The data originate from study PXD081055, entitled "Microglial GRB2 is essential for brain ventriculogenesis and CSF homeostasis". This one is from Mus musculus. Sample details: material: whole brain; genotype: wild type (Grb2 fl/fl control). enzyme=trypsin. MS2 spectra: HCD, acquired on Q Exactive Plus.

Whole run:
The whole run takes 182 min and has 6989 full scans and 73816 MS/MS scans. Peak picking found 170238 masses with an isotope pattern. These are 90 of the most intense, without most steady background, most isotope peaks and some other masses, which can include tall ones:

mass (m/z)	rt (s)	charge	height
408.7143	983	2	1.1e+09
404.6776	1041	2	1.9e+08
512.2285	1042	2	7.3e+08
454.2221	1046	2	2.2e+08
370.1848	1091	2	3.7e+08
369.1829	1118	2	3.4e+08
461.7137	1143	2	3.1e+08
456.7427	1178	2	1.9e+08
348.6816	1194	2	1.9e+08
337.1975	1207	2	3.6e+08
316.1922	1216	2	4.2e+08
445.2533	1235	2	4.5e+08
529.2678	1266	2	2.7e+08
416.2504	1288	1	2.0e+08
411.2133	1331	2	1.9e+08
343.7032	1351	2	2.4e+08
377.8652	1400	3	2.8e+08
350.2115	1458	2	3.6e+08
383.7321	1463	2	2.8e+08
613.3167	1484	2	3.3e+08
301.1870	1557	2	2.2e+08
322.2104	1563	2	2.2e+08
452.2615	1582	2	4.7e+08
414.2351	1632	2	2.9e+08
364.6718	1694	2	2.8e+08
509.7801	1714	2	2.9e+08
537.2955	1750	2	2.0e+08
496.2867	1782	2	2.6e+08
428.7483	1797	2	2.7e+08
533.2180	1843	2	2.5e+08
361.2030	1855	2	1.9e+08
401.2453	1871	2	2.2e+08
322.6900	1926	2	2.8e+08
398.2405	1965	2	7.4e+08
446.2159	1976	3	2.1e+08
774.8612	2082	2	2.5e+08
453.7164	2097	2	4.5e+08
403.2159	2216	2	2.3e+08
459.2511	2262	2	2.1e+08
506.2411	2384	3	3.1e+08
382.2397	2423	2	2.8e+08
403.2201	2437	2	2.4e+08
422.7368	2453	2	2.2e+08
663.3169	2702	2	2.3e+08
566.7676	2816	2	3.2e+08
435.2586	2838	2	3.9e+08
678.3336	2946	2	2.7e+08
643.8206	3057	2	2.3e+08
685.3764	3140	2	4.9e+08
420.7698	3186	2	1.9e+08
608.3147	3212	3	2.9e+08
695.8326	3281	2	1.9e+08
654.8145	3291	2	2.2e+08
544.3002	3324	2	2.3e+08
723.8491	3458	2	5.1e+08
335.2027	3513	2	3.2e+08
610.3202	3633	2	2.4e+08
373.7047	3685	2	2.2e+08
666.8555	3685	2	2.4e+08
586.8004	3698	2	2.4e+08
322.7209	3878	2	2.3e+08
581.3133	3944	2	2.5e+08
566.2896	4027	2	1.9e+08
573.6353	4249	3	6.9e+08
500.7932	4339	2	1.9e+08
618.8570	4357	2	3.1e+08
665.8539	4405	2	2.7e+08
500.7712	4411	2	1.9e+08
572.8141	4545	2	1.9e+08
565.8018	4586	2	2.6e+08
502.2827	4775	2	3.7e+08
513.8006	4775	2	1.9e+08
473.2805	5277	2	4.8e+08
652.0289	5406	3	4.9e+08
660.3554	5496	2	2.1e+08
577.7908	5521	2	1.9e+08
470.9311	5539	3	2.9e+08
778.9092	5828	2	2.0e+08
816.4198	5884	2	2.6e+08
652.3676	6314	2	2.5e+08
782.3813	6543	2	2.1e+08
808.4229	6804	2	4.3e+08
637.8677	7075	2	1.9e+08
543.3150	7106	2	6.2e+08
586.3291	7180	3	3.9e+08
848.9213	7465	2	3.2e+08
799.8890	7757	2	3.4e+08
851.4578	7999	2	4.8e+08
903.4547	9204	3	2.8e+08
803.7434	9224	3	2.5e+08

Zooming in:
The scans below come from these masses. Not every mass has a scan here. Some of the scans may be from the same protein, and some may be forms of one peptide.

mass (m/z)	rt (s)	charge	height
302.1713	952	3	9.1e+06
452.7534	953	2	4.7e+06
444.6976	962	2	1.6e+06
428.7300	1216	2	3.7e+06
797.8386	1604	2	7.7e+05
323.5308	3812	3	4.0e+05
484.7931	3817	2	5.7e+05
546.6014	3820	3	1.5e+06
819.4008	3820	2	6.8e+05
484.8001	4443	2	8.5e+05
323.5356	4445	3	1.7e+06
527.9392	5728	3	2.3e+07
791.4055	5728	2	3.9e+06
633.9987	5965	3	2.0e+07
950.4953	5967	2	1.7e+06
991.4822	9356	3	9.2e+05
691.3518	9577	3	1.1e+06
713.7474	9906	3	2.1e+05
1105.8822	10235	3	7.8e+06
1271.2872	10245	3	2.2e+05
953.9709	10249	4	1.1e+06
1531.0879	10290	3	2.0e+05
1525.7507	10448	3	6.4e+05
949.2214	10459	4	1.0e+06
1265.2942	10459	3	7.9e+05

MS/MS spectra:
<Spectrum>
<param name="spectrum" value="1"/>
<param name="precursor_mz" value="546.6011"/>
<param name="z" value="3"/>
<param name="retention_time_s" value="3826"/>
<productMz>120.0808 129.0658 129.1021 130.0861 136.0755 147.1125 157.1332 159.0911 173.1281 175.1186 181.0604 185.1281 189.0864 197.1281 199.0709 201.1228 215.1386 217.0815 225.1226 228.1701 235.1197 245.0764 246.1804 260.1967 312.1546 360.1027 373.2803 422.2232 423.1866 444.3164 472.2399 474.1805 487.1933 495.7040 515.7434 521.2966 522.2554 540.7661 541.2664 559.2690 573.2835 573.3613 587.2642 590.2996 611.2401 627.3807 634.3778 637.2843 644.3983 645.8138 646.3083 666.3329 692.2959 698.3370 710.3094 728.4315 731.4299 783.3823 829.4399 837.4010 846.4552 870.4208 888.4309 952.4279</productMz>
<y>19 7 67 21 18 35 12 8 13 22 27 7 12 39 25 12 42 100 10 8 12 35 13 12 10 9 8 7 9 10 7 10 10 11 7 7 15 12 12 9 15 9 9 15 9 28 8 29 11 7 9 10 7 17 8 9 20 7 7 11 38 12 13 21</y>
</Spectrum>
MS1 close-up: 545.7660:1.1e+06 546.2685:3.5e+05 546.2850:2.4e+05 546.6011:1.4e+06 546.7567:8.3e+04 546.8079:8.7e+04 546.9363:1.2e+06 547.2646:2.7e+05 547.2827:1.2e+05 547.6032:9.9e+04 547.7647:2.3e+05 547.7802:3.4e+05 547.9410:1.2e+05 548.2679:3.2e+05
Possible sequences: {"ELSEVKDSLDM(ox)EVK": "99%"}
Assignments: y1-H2O at 129.1021, a2 at 215.1386, y1 at 147.1125, y5 at 637.2843, y8 at 952.4279, y1-NH3 at 130.0861, y12²⁺ at 698.3370, y4 at 522.2554, y5-CH4SO at 573.2835, y10²⁺ at 590.2996, y2 at 246.1804, b8 at 888.4309, b8-H2O at 870.4208, y9²⁺ M+1 at 541.2664, y9²⁺ at 540.7661, y7 at 837.4010, b2-H2O at 225.1226, b3-H2O at 312.1546, y12-CH4SO²⁺ at 666.3329, y11-NH3²⁺ at 646.3083, y2-H2O at 228.1701, y11-H2O²⁺ at 645.8138, b7-H2O at 783.3823, internal EVKD at 472.2399
Likely interfering peptide: DEDSAEALLK/2 at m/z 545.77, with b2 at 245.0764, y2 at 260.1967, b3 at 360.1027, y3 at 373.2803, y4 at 444.3164, y5 at 573.3613, y6 at 644.3983, y7 at 731.4299, y8 at 846.4552

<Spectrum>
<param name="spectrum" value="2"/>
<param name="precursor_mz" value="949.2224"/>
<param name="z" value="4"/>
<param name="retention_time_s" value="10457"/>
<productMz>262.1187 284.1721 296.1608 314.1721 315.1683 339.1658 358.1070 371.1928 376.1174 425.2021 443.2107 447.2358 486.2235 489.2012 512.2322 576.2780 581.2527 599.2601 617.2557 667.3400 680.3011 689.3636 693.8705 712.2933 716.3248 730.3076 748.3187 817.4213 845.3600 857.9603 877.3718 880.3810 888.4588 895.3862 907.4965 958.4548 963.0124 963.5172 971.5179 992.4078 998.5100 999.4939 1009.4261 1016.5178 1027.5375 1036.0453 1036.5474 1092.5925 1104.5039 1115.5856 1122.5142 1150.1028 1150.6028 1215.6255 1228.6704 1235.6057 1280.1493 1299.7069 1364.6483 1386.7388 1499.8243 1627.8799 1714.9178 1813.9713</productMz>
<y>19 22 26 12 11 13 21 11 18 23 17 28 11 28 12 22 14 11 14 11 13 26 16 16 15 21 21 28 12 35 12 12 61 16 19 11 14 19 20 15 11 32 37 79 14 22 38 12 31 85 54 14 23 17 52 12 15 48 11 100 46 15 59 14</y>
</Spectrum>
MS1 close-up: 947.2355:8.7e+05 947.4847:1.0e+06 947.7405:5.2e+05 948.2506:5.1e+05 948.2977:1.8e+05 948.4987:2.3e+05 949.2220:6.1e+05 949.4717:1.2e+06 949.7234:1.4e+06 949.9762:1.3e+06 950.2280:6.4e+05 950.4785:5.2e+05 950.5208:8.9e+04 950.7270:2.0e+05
Possible sequences: {"EIAESSMFNLLEMDIEQVSQLSALVQAQLEYHK": "99%"}
Assignments: y12 at 1386.7388, y9 at 1115.5856, y8 at 1016.5178, y7 at 888.4588, y15 at 1714.9178, b10 at 1122.5142, y10 at 1228.6704, y11 at 1299.7069, y13 at 1499.8243, y18²⁺ M+1 at 1036.5474, b9 at 1009.4261, y15²⁺ at 857.9603, y8-NH3 at 999.4939, b10-H2O at 1104.5039, y6 at 817.4213, y3 at 447.2358, internal LEMD at 489.2012, y5 at 689.3636, b3-H2O at 296.1608, b4-H2O at 425.2021, y20²⁺ M+1 at 1150.6028, y4 at 576.2780, y18²⁺ at 1036.0453, y2 at 284.1721, b7-H2O at 730.3076, b7 at 748.3187, internal EMD-H2O at 358.1070, y17²⁺ at 971.5179, y16²⁺ at 907.4965, internal FN at 262.1187, y17-NH3²⁺ M+1 at 963.5172, internal EMD at 376.1174, b4 at 443.2107, y21²⁺ at 1215.6255, b8 at 895.3862, y12²⁺ at 693.8705, y22²⁺ at 1280.1493, y14 at 1627.8799, b9-NH3 at 992.4078, y16 at 1813.9713, y17-NH3²⁺ at 963.0124, y20²⁺ at 1150.1028, y18-NH3²⁺ at 1027.5375, y19²⁺ at 1092.5925, b5-H2O at 512.2322, b3 at 314.1721, b8-H2O at 877.3718, b11 at 1235.6057, y8-H2O at 998.5100, b12 at 1364.6483, internal DIEQ at 486.2235, internal IEQ at 371.1928, internal QVS at 315.1683

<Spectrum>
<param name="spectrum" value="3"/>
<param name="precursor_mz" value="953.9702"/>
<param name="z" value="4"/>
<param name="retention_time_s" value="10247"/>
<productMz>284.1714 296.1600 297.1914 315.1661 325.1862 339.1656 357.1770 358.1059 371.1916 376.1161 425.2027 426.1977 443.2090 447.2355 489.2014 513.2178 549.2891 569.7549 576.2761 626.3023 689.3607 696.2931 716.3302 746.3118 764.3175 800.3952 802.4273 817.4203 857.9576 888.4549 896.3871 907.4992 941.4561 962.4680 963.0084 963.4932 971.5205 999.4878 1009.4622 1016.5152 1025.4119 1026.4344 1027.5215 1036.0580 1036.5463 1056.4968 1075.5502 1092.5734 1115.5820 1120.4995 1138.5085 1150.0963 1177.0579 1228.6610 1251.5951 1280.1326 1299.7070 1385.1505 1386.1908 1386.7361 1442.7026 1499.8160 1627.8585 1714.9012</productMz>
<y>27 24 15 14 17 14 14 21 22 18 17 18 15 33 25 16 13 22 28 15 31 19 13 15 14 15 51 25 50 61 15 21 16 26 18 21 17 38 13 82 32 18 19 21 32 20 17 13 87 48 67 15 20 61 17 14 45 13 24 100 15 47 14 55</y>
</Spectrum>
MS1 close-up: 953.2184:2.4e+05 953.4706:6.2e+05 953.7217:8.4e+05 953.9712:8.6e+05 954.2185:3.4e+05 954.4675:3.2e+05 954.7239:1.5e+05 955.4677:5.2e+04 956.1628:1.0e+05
Possible sequences: {"EIAESSM(ox)FNLLEMDIEQVSQLSALVQAQLEYHK selected as M+3": "99%"}
Assignments: y12 at 1386.7361, y9 at 1115.5820, y8 at 1016.5152, b10 at 1138.5085, y7 at 888.4549, y10 at 1228.6610, y15 at 1714.9012, y15²⁺ at 857.9576, b10-H2O at 1120.4995, y13 at 1499.8160, y11 at 1299.7070, y8-NH3 at 999.4878, y3 at 447.2355, b9 at 1025.4119, y5 at 689.3607, y4 at 576.2761, y2 at 284.1714, y6 at 817.4203, internal LEMD at 489.2014, b3-H2O at 296.1600, internal IEQ at 371.1916, y18²⁺ at 1036.0580, internal EMD-H2O at 358.1059, y16²⁺ at 907.4992, y18-NH3²⁺ at 1027.5215, internal EMD at 376.1161, y17-NH3²⁺ at 963.0084, b4-H2O at 425.2027, y17²⁺ at 971.5205, b11 at 1251.5951, b4 at 443.2090, y20²⁺ at 1150.0963, y6-NH3 at 800.3952, b7-H2O at 746.3118, internal QVS at 315.1661, b7 at 764.3175, internal EQV-H2O at 339.1656, y22²⁺ at 1280.1326, y14 at 1627.8585, internal EQV at 357.1770, y19²⁺ at 1092.5734, y9-H2O²⁺ at 549.2891

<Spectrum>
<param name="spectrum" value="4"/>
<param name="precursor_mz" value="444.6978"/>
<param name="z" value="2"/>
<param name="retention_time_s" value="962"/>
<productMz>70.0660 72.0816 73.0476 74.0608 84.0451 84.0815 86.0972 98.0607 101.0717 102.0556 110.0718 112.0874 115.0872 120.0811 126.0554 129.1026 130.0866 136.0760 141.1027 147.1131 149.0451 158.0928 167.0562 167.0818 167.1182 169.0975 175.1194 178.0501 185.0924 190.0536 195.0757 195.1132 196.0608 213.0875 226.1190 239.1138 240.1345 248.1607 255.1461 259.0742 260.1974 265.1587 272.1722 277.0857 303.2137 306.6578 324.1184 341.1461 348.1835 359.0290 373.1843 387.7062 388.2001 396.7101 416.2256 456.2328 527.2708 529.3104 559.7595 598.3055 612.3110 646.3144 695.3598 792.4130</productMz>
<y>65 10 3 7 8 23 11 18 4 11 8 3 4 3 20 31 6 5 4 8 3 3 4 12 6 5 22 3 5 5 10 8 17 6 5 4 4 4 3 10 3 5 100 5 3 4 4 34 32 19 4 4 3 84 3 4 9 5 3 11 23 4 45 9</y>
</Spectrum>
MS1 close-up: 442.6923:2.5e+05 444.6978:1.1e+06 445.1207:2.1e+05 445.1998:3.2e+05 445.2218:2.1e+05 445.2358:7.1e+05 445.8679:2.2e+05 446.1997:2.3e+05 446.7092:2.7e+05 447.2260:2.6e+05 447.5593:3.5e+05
Possible sequences: {"EM(ox)PQDPR": "80%", "another sequence or form": "20%"}
Assignments: y2 at 272.1722, imm(P) at 70.0660, internal PQD at 341.1461, y5 at 612.3110, y1 at 175.1194, a1 at 102.0556, b2-H2O at 259.0742, imm(E-H2O) at 84.0451, b2-CH4SO at 213.0875, b2 at 277.0857, y5²⁺ at 306.6578, imm(Q) at 101.0717, y2-NH3 at 255.1461, imm(R-NH3) at 112.0874, y1-NH3 at 158.0928

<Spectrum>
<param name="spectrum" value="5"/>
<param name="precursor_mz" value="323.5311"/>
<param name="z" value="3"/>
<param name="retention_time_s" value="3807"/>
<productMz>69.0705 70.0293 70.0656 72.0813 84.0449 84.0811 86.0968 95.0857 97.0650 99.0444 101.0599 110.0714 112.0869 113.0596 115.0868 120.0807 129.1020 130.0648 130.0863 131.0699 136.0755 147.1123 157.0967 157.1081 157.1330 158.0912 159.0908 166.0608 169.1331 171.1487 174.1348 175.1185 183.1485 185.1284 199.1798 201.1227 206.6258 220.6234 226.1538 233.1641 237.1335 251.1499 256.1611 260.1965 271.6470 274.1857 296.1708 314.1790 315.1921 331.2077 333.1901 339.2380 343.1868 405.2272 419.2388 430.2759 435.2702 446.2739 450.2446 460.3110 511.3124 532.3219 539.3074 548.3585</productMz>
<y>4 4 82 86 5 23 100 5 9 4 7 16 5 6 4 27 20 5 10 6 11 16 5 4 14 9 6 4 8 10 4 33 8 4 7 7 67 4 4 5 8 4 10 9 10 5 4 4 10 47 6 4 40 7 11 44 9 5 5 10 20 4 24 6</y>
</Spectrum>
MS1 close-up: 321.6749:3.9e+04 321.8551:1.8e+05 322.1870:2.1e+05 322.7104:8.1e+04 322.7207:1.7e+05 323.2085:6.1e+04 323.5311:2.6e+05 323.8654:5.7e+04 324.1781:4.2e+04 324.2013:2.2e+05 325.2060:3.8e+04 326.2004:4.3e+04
Possible sequences: {"RWPVVGVR": "99%"}
Assignments: imm(V) at 72.0813, imm(P) at 70.0656, y3 at 331.2077, y4 at 430.2759, b2 at 343.1868, y1 at 175.1185, b4 at 539.3074, a4 at 511.3124, internal VG-CO at 129.1020, a2 at 315.1921, y1-NH3 at 158.0912, imm(W) at 159.0908, imm(R-NH3) at 112.0869, internal VG at 157.0967, y2 at 274.1857, y3-NH3 at 314.1790, y1-H2O at 157.1081, b3²⁺ at 220.6234

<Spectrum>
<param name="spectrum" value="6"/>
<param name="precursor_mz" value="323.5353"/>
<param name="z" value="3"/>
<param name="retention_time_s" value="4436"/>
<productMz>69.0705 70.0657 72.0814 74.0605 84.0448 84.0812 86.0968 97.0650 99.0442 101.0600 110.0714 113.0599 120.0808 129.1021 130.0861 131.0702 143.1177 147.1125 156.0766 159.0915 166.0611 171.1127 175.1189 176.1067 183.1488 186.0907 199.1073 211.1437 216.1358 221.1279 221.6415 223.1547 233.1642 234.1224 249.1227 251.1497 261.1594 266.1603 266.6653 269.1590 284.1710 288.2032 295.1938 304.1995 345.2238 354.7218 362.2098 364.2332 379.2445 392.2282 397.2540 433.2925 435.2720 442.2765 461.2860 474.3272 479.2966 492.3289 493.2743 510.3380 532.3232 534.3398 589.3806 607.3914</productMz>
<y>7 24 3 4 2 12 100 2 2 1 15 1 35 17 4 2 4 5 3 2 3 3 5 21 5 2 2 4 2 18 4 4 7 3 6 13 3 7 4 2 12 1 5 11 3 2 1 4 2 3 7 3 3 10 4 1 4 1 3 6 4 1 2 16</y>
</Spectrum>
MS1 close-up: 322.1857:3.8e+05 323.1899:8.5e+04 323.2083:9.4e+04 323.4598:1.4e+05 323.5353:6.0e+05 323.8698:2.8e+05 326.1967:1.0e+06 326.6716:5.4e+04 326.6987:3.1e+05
Possible sequences: {"IFTPLLHK": "99%"}
Assignments: imm(L/I) at 86.0968, imm(F) at 120.0808, imm(P) at 70.0657, internal FT-CO at 221.1279, y1-H2O at 129.1021, y5 at 607.3914, imm(H) at 110.0714, internal LH at 251.1497, y2 at 284.1710, imm(K-NH3) at 84.0812, y5²⁺ at 304.1995, y3 at 397.2540, a2 at 233.1642, y2-H2O at 266.1603, y4 at 510.3380, internal FT at 249.1227, internal PL-CO at 183.1488, y1 at 147.1125, y1-NH3 at 130.0861, internal PLLH at 461.2860, internal LLH at 364.2332, internal LH-CO at 223.1547, internal PL at 211.1437, y1²⁺ at 74.0605, b2 at 261.1594, internal TP-CO at 171.1127, y3-H2O at 379.2445, internal TP at 199.1073, y6²⁺ at 354.7218, b3 at 362.2098, y4-H2O at 492.3289

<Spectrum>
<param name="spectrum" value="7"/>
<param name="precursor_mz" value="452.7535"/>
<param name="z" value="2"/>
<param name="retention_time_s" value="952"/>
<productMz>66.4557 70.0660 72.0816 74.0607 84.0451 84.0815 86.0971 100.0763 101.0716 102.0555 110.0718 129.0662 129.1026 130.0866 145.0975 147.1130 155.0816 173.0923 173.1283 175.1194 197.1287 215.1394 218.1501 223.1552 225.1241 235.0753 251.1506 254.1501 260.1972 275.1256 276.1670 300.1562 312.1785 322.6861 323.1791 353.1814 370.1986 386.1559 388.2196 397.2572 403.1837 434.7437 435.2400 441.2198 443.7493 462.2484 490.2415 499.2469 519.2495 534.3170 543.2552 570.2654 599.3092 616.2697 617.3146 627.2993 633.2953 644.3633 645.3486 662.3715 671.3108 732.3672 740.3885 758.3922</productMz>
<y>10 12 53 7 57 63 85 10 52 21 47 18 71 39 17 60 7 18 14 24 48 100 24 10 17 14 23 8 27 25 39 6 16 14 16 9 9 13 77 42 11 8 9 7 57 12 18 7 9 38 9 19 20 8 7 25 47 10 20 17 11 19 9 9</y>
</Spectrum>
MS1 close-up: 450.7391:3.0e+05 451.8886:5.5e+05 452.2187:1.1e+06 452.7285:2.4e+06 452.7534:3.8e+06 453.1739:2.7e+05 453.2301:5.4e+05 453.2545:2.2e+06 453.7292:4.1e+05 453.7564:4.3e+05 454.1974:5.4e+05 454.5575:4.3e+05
Possible sequences: {"EIQHHLK": "90%", "ELQHHLK": "5%"}
Assignments (first sequence): a2 at 215.1394, imm(L/I) at 86.0971, y1-H2O at 129.1026, imm(K-NH3) at 84.0815, y1 at 147.1130, parent-H2O²⁺ at 443.7493, imm(E-H2O) at 84.0451, imm(Q) at 101.0716, imm(H) at 110.0718, y3 at 397.2572, y1-NH3 at 130.0866, y4 at 534.3170, y2 at 260.1972, internal HH at 275.1256, b5-H2O at 627.2993, internal HL at 251.1506, a1 at 102.0555, y5-NH3 at 645.3486, b4-H2O at 490.2415, y5 at 662.3715, b2-H2O at 225.1241, y5-NH3²⁺ at 323.1791, internal QHH at 403.1837, internal HL-CO at 223.1552, b3-H2O at 353.1814, b6 at 758.3922, b6-H2O at 740.3885

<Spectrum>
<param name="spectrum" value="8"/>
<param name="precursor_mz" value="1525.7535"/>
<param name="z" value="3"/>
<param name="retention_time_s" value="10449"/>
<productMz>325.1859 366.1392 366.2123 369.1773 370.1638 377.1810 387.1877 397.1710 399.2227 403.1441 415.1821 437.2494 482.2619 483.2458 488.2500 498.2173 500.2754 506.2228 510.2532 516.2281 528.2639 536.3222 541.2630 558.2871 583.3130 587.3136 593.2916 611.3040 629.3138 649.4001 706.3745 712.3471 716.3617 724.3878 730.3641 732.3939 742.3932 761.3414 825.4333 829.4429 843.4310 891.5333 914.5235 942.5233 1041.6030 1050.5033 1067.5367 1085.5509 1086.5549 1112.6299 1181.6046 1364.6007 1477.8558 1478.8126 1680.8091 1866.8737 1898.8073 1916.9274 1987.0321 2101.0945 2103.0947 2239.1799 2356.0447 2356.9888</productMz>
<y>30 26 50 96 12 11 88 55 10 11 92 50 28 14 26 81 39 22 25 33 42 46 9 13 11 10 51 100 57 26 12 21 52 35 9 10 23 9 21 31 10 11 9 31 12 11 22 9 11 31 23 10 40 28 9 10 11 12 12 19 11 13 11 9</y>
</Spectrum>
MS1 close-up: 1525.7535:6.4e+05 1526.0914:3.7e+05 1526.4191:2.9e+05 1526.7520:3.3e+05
Possible sequences: {"EGDIITLTNQIDENWYEGMLHGQSGFFPINYVEILVALPH selected as M+2": "80%", "EGDIITLTNQIDEN(deam)WYEGMLHGQSGFFPINYVEILVALPH selected as M+1": "10%", "another sequence or form": "10%"}
Assignments (first sequence): b6-H2O at 611.3040, b4 at 415.1821, a4 at 387.1877, b6 at 629.3138, b4-H2O at 397.1710, internal PINYVE at 716.3617, y4 at 437.2494, y3 at 366.2123, y5 at 536.3222, b5 at 528.2639, y13 at 1477.8558, b7-H2O at 724.3878, internal PIN at 325.1859, internal PINY at 488.2500, y6 at 649.4001, b5-H2O at 510.2532, b11-NH3 at 1181.6046, b7 at 742.3932, b10-H2O at 1067.5367, internal NYVE at 506.2228, b8-H2O at 825.4333, y19 at 2101.0945, b10 M+1 at 1086.5549, y8 at 891.5333, internal NYV at 377.1810, internal GDII at 399.2227, b24-NH3²⁺ at 1364.6007, b8 at 843.4310, internal PINYV at 587.3136, b10 at 1085.5509

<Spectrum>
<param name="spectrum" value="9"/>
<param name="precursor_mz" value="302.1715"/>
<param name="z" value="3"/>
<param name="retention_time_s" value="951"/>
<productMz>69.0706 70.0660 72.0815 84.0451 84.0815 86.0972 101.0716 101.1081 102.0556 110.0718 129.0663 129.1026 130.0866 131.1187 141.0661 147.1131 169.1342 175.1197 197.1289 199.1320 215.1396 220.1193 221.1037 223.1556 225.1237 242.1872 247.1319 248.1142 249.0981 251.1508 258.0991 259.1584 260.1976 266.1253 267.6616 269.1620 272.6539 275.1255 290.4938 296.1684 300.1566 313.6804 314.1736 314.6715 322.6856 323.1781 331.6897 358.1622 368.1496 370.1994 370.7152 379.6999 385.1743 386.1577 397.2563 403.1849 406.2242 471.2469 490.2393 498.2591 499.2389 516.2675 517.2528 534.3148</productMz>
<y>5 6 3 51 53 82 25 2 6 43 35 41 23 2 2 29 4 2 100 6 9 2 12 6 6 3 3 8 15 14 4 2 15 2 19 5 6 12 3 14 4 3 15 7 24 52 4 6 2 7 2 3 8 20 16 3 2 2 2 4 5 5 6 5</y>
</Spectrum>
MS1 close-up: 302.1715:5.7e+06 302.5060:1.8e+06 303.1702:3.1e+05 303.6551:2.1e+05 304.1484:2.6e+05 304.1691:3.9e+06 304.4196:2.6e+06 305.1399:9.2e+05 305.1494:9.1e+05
Same neutral mass as scan 7, at another charge and at about the same time. Shared peaks include scan 7's y1, y2, y3 and y4.
Possible sequences: {"EIQHHLK": "90%", "ELQHHLK": "5%"}
Assignments (first sequence): imm(L/I) at 86.0972, imm(K-NH3) at 84.0815, y5-NH3²⁺ at 323.1781, imm(E-H2O) at 84.0451, imm(H) at 110.0718, y1-H2O at 129.1026, y1 at 147.1131, imm(Q) at 101.0716, y1-NH3 at 130.0866, y4²⁺ at 267.6616, y3 at 397.2563, y2 at 260.1976, parent-H2O³⁺ at 296.1684, a2 at 215.1396, a1 at 102.0556, y3²⁺ at 199.1320, b2-H2O at 225.1237, y4 at 534.3148, internal IQHH at 516.2675, y5²⁺ at 331.6897, y2-H2O at 242.1872, internal QHH at 403.1849, b6²⁺ at 379.6999, y6³⁺ at 259.1584, imm(K) at 101.1081, b4-H2O at 490.2393

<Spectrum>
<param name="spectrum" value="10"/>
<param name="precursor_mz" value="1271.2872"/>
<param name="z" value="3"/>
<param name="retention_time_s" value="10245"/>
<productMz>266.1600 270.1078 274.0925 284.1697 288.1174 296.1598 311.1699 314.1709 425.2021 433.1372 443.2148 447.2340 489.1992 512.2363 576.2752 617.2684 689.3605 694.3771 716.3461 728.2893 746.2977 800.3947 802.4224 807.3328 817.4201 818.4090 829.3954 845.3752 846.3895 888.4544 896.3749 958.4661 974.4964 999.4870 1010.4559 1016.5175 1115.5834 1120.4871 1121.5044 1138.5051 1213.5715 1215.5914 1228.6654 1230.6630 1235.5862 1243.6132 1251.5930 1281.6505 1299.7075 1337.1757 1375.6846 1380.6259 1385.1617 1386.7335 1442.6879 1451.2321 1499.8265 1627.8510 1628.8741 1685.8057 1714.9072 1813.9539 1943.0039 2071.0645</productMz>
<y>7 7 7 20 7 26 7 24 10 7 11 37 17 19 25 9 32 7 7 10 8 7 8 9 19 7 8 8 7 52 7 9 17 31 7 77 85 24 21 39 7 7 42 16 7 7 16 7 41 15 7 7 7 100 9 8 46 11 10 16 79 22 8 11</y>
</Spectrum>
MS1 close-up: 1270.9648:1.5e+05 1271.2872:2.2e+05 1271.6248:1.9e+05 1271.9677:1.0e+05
Possible sequences: {"EIAESSM(ox)FNLLEMDIEQ(deam)VSQLSALVQAQLEYHK selected as M+1": "85%", "another sequence or form": "15%"}
Assignments: y12 at 1386.7335, y9 at 1115.5834, y15 at 1714.9072, y8 at 1016.5175, y7 at 888.4544, y13 at 1499.8265, y10 at 1228.6654, y11 at 1299.7075, b10 at 1138.5051, y3 at 447.2340, y5 at 689.3605, y8-NH3 at 999.4870, b3-H2O at 296.1598, y4 at 576.2752, b3 at 314.1709, b10-H2O at 1120.4871, y16 at 1813.9539, y2 at 284.1697, y6 at 817.4201, b5-H2O at 512.2363, internal LEMD at 489.1992, b11 at 1251.5930, y23²⁺ at 1337.1757, b4 at 443.2148, y14 at 1627.8510, b4-H2O at 425.2021, b6 at 617.2684, b7-H2O at 746.2977, y17 at 1943.0039, internal AES at 288.1174, y2-H2O at 266.1600, b12 at 1380.6259, internal AES-H2O at 270.1078, y6-NH3 at 800.3947

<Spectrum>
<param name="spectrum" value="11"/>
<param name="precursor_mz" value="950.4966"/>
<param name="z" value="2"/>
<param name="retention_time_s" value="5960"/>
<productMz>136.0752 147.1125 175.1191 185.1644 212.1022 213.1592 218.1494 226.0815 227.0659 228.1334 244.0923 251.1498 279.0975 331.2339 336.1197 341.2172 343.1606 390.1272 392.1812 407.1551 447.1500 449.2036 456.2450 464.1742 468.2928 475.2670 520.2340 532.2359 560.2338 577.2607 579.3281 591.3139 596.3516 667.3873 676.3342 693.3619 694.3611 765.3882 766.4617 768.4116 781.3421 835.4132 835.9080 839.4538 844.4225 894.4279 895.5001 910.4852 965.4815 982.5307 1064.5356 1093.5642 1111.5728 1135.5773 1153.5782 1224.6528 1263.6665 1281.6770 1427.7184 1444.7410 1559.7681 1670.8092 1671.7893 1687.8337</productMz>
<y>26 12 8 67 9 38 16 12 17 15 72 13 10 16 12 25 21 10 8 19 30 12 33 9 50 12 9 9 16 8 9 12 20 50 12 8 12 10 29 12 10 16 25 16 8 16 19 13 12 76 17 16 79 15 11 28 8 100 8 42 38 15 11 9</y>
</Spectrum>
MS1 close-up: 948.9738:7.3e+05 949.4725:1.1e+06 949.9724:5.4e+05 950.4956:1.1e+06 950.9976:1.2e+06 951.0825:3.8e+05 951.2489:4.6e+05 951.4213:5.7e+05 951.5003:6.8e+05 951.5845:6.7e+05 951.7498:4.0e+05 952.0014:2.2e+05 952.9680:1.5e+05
Possible sequences: {"LVQDYGLESEVAQHLAK": "99%"}
Assignments: y12 at 1281.6770, y10 at 1111.5728, y9 at 982.5307, internal QD at 244.0923, a2 at 185.1644, y4 at 468.2928, y6 at 667.3873, y13 at 1444.7410, y14 at 1559.7681, b2 at 213.1592, b4 at 456.2450, y7 at 766.4617, y11 at 1224.6528, imm(Y) at 136.0752, y15-NH3²⁺ at 835.9080, b3 at 341.2172, internal VQD at 343.1606, y5 at 596.3516, internal QDY at 407.1551, y8 at 895.5001, y10-H2O at 1093.5642, y3 at 331.2339, y2 at 218.1494, y15-H2O²⁺ at 835.4132, y15-NH3 at 1670.8092, internal VQ at 228.1334, internal HL at 251.1498, internal DYG at 336.1197, y1 at 147.1125, internal DYGL at 449.2036, b6 at 676.3342, internal DY at 279.0975, internal QDYG at 464.1742, y5-NH3 at 579.3281, y15 at 1687.8337, y15²⁺ at 844.4225, y12-H2O at 1263.6665, y13-NH3 at 1427.7184

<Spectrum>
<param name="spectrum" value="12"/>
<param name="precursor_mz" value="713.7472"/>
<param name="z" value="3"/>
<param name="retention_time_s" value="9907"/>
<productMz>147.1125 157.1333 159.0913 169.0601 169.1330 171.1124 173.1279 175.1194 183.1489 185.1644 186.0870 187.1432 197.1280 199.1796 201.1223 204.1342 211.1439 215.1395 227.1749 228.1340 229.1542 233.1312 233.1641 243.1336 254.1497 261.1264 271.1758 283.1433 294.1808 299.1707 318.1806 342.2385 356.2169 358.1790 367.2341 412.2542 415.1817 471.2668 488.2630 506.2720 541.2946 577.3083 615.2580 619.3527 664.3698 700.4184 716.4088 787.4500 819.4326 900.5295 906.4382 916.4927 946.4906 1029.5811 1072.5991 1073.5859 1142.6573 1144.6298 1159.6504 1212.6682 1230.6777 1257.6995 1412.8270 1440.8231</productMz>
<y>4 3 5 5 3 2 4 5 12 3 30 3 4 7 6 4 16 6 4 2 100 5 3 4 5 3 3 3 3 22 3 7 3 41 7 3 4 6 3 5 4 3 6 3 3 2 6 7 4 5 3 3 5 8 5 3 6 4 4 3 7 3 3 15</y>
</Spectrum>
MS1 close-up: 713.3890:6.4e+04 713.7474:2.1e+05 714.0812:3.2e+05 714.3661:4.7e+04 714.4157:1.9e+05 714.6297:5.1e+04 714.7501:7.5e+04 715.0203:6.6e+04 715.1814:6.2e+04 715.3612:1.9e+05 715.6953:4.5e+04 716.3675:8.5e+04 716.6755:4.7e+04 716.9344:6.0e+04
Possible sequences: {"ANLLEIAPHLSAPLPIM(ox)LPL": "99%"}
Assignments: y2 at 229.1542, internal PIM(ox) at 358.1790, b2 at 186.0870, b3 at 299.1707, y2-H2O at 211.1439, b14 at 1440.8231, y3 at 342.2385, b12 at 1230.6777, internal LL-CO at 199.1796, internal LS at 201.1223, internal LE-CO at 215.1395, b9-H2O²⁺ at 471.2668, internal IM(ox)-CO at 233.1312, internal PHLSA at 506.2720, b2-NH3 at 169.0601, internal LE at 243.1336, internal LL at 227.1749, b11 at 1159.6504, b5 at 541.2946, internal LS-CO at 173.1279, b4 at 412.2542, b12-H2O at 1212.6682, a14 at 1412.8270, a3 at 271.1758, internal IM(ox) at 261.1264, internal LLE at 356.2169, b13²⁺ at 664.3698, internal NL at 228.1340

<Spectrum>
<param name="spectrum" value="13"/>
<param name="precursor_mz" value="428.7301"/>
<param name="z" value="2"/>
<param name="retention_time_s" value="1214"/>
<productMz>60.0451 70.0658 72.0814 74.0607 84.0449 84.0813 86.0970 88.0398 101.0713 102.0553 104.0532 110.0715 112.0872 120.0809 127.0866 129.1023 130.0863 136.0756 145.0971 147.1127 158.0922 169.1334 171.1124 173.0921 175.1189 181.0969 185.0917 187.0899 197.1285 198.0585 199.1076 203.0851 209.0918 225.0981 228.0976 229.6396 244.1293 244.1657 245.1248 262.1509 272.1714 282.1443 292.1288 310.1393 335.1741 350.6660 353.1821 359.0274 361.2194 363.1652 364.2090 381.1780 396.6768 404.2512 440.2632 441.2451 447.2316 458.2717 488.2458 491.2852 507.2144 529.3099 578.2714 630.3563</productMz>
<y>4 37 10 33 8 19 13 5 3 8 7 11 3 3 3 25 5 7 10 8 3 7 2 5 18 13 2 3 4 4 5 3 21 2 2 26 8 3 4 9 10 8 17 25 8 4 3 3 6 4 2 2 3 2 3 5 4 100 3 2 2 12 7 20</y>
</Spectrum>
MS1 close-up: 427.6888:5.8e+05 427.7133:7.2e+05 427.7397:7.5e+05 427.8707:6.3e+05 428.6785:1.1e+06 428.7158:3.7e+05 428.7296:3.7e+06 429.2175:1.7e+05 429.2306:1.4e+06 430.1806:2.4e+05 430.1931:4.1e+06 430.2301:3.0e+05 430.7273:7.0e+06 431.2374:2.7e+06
Possible sequences: {"EPTAPVSR": "90%", "TPEERPK": "5%"}
Assignments (first sequence): y4 at 458.2717, imm(P) at 70.0658, imm(T) at 74.0607, y4²⁺ at 229.6396, b3-H2O at 310.1393, b2-H2O at 209.0918, y6 at 630.3563, y1 at 175.1189, y5 at 529.3099, internal TA-CO at 145.0971, imm(V) at 72.0814, y2 at 262.1509, a1 at 102.0553, imm(E-H2O) at 84.0449, internal PV-CO at 169.1334, y3 at 361.2194, y4-NH3 at 441.2451, internal TA at 173.0921, a2 at 199.1076, imm(S) at 60.0451, internal PV at 197.1285, y2-NH3 at 245.1248, y4-H2O at 440.2632, y1-NH3 at 158.0922, imm(R-NH3) at 112.0872, b4-H2O at 381.1780, y7²⁺ at 364.2090

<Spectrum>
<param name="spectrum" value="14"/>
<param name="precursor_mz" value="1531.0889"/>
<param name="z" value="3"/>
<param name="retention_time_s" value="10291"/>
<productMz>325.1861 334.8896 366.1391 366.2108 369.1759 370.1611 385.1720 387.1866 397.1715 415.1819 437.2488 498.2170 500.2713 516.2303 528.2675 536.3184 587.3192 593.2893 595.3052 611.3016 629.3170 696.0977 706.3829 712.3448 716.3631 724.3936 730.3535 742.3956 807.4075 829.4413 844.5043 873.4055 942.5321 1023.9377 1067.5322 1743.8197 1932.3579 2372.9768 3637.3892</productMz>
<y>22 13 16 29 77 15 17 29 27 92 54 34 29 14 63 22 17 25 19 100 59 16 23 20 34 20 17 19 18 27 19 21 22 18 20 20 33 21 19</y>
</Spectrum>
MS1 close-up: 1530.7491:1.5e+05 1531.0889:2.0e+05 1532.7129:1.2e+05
Possible sequences: {"EGDIITLTNQIDENWYEGM(ox)LHGQSGFFPINYVEILVALPH selected as M+2": "55%", "another sequence or form": "45%"}
Assignments: b6-H2O at 611.3016, b4 at 415.1819, b5 at 528.2675, b6 at 629.3170, y4 at 437.2488, internal PINYVE at 716.3631, a5 at 500.2713, y3 at 366.2108, a4 at 387.1866, b4-H2O at 397.1715, y5 at 536.3184, internal PIN at 325.1861, y30-H2O²⁺ at 1743.8197, b7-H2O at 724.3936, b10-H2O at 1067.5322, b7 at 742.3956, internal PINYV at 587.3192

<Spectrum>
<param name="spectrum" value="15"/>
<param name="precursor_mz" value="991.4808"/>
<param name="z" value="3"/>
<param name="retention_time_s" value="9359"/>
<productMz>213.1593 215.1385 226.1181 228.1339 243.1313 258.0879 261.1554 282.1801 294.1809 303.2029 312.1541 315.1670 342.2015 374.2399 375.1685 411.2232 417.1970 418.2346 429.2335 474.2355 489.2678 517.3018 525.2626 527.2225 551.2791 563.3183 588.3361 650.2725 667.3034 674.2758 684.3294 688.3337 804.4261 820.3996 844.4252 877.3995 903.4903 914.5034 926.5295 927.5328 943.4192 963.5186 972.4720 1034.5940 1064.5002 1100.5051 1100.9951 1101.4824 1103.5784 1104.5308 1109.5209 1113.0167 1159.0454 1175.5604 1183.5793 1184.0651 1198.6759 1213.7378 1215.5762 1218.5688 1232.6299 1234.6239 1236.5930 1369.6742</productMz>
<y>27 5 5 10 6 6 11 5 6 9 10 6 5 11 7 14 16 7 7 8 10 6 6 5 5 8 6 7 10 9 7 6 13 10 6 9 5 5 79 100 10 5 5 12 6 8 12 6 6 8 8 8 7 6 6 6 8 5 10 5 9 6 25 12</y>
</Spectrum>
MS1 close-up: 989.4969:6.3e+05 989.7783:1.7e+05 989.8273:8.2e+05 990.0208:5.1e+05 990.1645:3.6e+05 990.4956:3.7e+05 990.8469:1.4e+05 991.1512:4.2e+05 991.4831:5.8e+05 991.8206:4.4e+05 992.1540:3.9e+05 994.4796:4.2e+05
Possible sequences: {"VLESINVQM(ox)DEN(deam)TLHEILC(cam)EVDLNK": "60%", "VLESINVQ(deam)M(ox)DENTLHEILC(cam)EVDLNK": "15%", "VLESINVQM(ox)DENTLHEILC(cam)EVDLNK selected as M+1": "10%", "VLESIN(deam)VQM(ox)DENTLHEILC(cam)EVDLNK": "10%"}
Assignments (first sequence): b2 at 213.1593, b4-H2O at 411.2232, y11 at 1369.6742, y18-NH3²⁺ at 1100.9951, y2 at 261.1554, y3 at 374.2399, y4 at 489.2678, y10-NH3 at 1215.5762, y7 at 877.3995, y10 at 1232.6299, y18-H2O²⁺ at 1100.5051, internal VQM(ox) at 375.1685, y19²⁺ at 1159.0454, b4 at 429.2335, y5 at 588.3361, internal SIN at 315.1670, y9 at 1103.5784, y8-H2O at 972.4720, b3 at 342.2015

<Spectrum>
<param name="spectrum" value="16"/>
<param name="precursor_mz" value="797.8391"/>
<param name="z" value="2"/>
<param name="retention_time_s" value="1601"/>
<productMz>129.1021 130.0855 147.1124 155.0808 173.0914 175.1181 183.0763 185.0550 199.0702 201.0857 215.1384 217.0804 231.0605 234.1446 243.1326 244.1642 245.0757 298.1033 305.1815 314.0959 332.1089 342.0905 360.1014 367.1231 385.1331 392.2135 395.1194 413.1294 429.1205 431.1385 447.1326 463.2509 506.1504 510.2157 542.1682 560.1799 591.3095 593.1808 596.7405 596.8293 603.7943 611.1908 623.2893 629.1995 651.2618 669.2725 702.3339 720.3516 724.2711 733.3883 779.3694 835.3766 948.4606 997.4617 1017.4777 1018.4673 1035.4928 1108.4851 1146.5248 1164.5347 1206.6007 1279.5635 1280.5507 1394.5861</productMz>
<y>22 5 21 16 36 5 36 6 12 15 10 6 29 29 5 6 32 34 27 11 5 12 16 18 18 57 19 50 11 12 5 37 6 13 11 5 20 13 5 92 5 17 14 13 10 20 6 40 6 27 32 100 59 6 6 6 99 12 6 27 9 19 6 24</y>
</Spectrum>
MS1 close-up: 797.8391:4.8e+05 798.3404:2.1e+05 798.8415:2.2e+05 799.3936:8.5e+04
Possible sequences: {"EADDESLDEQASASK": "99%"}
Assignments: y8 at 835.3766, y10 at 1035.4928, y9 at 948.4606, y4 at 392.2135, b4-H2O at 413.1294, y7 at 720.3516, y5 at 463.2509, b2-H2O at 183.0763, a2 at 173.0914, b3-H2O at 298.1033, internal DE at 245.0757, y2 at 234.1446, internal DD at 231.0605, y11 at 1164.5347, y3 at 305.1815, y13 at 1394.5861, y1-H2O at 129.1021, y1 at 147.1124, y6 at 591.3095, y12 at 1279.5635, internal DDE at 360.1014, b2 at 201.0857, b6-H2O at 629.1995, b4 at 431.1385, internal ES-H2O at 199.0702, internal DDE-H2O at 342.0905, b5-H2O at 542.1682, internal DES-H2O at 314.0959, y10-NH3 at 1018.4673, y7-H2O at 702.3339, y11-H2O at 1146.5248, internal ES at 217.0804, y10-H2O at 1017.4777, internal DES at 332.1089, y1-NH3 at 130.0855, internal DDES at 447.1326, b5 at 560.1799

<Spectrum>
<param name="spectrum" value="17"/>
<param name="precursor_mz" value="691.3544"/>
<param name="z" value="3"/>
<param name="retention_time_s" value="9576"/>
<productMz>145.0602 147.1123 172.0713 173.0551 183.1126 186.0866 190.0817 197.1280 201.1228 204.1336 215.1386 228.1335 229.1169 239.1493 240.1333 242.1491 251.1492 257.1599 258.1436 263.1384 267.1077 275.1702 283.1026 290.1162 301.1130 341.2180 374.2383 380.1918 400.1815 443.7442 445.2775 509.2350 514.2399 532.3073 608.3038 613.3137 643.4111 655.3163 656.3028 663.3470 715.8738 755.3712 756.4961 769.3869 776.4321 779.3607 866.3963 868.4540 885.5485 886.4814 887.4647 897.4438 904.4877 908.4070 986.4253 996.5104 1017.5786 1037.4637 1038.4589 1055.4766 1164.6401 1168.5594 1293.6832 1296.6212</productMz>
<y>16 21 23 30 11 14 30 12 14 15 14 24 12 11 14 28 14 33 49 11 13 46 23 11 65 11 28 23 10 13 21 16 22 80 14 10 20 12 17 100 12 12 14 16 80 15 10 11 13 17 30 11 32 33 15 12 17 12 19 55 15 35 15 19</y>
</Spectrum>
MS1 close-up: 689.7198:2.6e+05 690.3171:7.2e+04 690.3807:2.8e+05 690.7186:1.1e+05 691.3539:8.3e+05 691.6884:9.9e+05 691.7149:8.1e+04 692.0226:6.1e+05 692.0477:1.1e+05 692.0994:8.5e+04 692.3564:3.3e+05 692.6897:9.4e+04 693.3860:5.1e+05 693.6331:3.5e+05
Possible sequences: {"N(deam)GQVELHEFLQLMSAVQK": "95%"}
Assignments: y6 at 663.3470, y7 at 776.4321, y5 at 532.3073, b3 at 301.1130, b9 at 1055.4766, y2-NH3 at 258.1436, y2 at 275.1702, b10 at 1168.5594, y2-H2O at 257.1599, b8 at 908.4070, y8 at 904.4877, b2 at 173.0551, y8-NH3 at 887.4647, y3 at 374.2383, internal LQ at 242.1491, internal QV at 228.1335, internal ELH at 380.1918, b3-H2O at 283.1026, y1 at 147.1123, y4 at 445.2775, b11 at 1296.6212, b9-NH3 at 1038.4589, y9 at 1017.5786, a2 at 145.0602, internal ELHE at 509.2350, y10 at 1164.6401, y11 at 1293.6832, b7 at 779.3607, internal LH at 251.1492, internal GQ at 186.0866, internal VE-CO at 201.1228, internal HE at 267.1077, y8-H2O²⁺ at 443.7442, y12²⁺ at 715.8738, b9-H2O at 1037.4637, internal VE at 229.1169, internal MSA at 290.1162, b4 at 400.1815

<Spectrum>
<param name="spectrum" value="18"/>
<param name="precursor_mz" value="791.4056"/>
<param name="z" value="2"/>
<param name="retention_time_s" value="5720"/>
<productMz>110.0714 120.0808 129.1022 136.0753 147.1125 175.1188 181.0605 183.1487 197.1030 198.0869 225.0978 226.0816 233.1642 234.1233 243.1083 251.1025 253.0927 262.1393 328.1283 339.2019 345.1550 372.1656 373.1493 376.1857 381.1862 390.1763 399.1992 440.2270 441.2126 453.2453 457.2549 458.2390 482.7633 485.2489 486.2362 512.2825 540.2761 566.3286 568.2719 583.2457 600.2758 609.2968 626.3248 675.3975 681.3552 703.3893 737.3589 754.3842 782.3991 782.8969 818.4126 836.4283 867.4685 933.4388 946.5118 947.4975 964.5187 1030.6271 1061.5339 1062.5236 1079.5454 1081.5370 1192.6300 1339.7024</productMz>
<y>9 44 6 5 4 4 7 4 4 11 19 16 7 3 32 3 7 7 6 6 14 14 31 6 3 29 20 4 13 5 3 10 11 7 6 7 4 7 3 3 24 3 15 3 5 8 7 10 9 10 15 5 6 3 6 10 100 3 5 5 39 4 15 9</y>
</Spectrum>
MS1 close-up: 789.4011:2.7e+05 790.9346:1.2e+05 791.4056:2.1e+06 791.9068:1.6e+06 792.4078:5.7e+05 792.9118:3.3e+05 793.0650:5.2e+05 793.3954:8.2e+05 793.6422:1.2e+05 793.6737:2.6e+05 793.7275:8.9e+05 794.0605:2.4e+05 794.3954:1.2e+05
Possible sequences: {"QNFIDPLQNLHDK": "99%"}
Assignments: y8 at 964.5187, imm(F) at 120.0808, y9 at 1079.5454, b2 at 243.1083, b3-NH3 at 373.1493, b3 at 390.1763, b5-H2O at 600.2758, y3 at 399.1992, b2-H2O at 225.0978, b2-NH3 at 226.0816, y10 at 1192.6300, y5 at 626.3248, b3-H2O at 372.1656, y8²⁺ at 482.7633, y6 at 754.3842, y8-NH3 at 947.4975, parent-NH3²⁺ at 782.8969, imm(H) at 110.0714, y11 at 1339.7024, parent-H2O²⁺ at 782.3991, internal PLQNLH at 703.3893, y4 at 512.2825, internal HD at 253.0927, y2 at 262.1393, y6-NH3 at 737.3589, b4-H2O at 485.2489, internal PLQNL at 566.3286, b4-NH3 at 486.2362, y7 at 867.4685, y8-H2O at 946.5118, internal FID at 376.1857, internal PLQ at 339.2019, y1-H2O at 129.1022, y9-NH3 at 1062.5236, y9-H2O at 1061.5339, internal PLQN at 453.2453, y9²⁺ at 540.2761, y1 at 147.1125, y3-H2O at 381.1862, y5-NH3 at 609.2968

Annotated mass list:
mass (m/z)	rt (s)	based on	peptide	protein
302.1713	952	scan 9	EIQHHLK	Sh3gl2 (or a close relative)
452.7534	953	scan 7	EIQHHLK	Sh3gl2 (or a close relative)
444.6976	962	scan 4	EM(ox)PQDPR (uncertain)	Sgta, if the peptide is right
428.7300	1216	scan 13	EPTAPVSR	-
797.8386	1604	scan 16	EADDESLDEQASASK	Cdc42ep4
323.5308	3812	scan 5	RWPVVGVR	Gpd2
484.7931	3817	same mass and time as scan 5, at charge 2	RWPVVGVR	Gpd2
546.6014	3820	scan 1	ELSEVKDSLDM(ox)EVK	Sh3gl2
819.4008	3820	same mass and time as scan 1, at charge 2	ELSEVKDSLDM(ox)EVK	Sh3gl2
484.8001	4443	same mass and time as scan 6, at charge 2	IFTPLLHK	G6pdx (or a close relative)
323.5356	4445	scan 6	IFTPLLHK	G6pdx (or a close relative)
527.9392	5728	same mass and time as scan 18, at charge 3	QNFIDPLQNLHDK	Sh3gl2
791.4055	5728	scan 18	QNFIDPLQNLHDK	Sh3gl2
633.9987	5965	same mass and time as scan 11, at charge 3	LVQDYGLESEVAQHLAK	Gpd2
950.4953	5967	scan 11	LVQDYGLESEVAQHLAK	Gpd2
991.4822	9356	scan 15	VLESINVQM(ox)DEN(deam)TLHEILC(cam)EVDLNK (modification uncertain)	Gpd2
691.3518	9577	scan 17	N(deam)GQVELHEFLQLMSAVQK	Gpd2
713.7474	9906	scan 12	ANLLEIAPHLSAPLPIM(ox)LPL	Gpd2
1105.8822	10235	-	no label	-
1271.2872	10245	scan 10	EIAESSM(ox)FNLLEMDIEQ(deam)VSQLSALVQAQLEYHK selected as M+1	Sh3gl2
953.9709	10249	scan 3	EIAESSM(ox)FNLLEMDIEQVSQLSALVQAQLEYHK selected as M+3	Sh3gl2
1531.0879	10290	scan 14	EGDIITLTNQIDENWYEGM(ox)LHGQSGFFPINYVEILVALPH selected as M+2 (uncertain)	Sh3gl2, if the peptide is right
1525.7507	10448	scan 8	EGDIITLTNQIDENWYEGMLHGQSGFFPINYVEILVALPH selected as M+2 (uncertain)	Sh3gl2
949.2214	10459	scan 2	EIAESSMFNLLEMDIEQVSQLSALVQAQLEYHK	Sh3gl2
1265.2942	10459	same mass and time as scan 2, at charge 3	EIAESSMFNLLEMDIEQVSQLSALVQAQLEYHK	Sh3gl2

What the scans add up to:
- Scans 1, 2, 3, 7, 8, 9, 10 and 18: 5 peptides of Endophilin-A1 (Sh3gl2, Q62420). These scans cover residues 123-149, 153-159, 195-227 and 313-352 of its 352 residues. 1 of the peptides could also come from a close relative. Scan 14 may belong here too.
- Scans 5, 11, 12, 15 and 17: 5 peptides of Glycerol-3-phosphate dehydrogenase, mitochondrial (Gpd2, Q64521). These scans cover residues 145-164, 483-499, 518-525 and 651-693 of its 727 residues.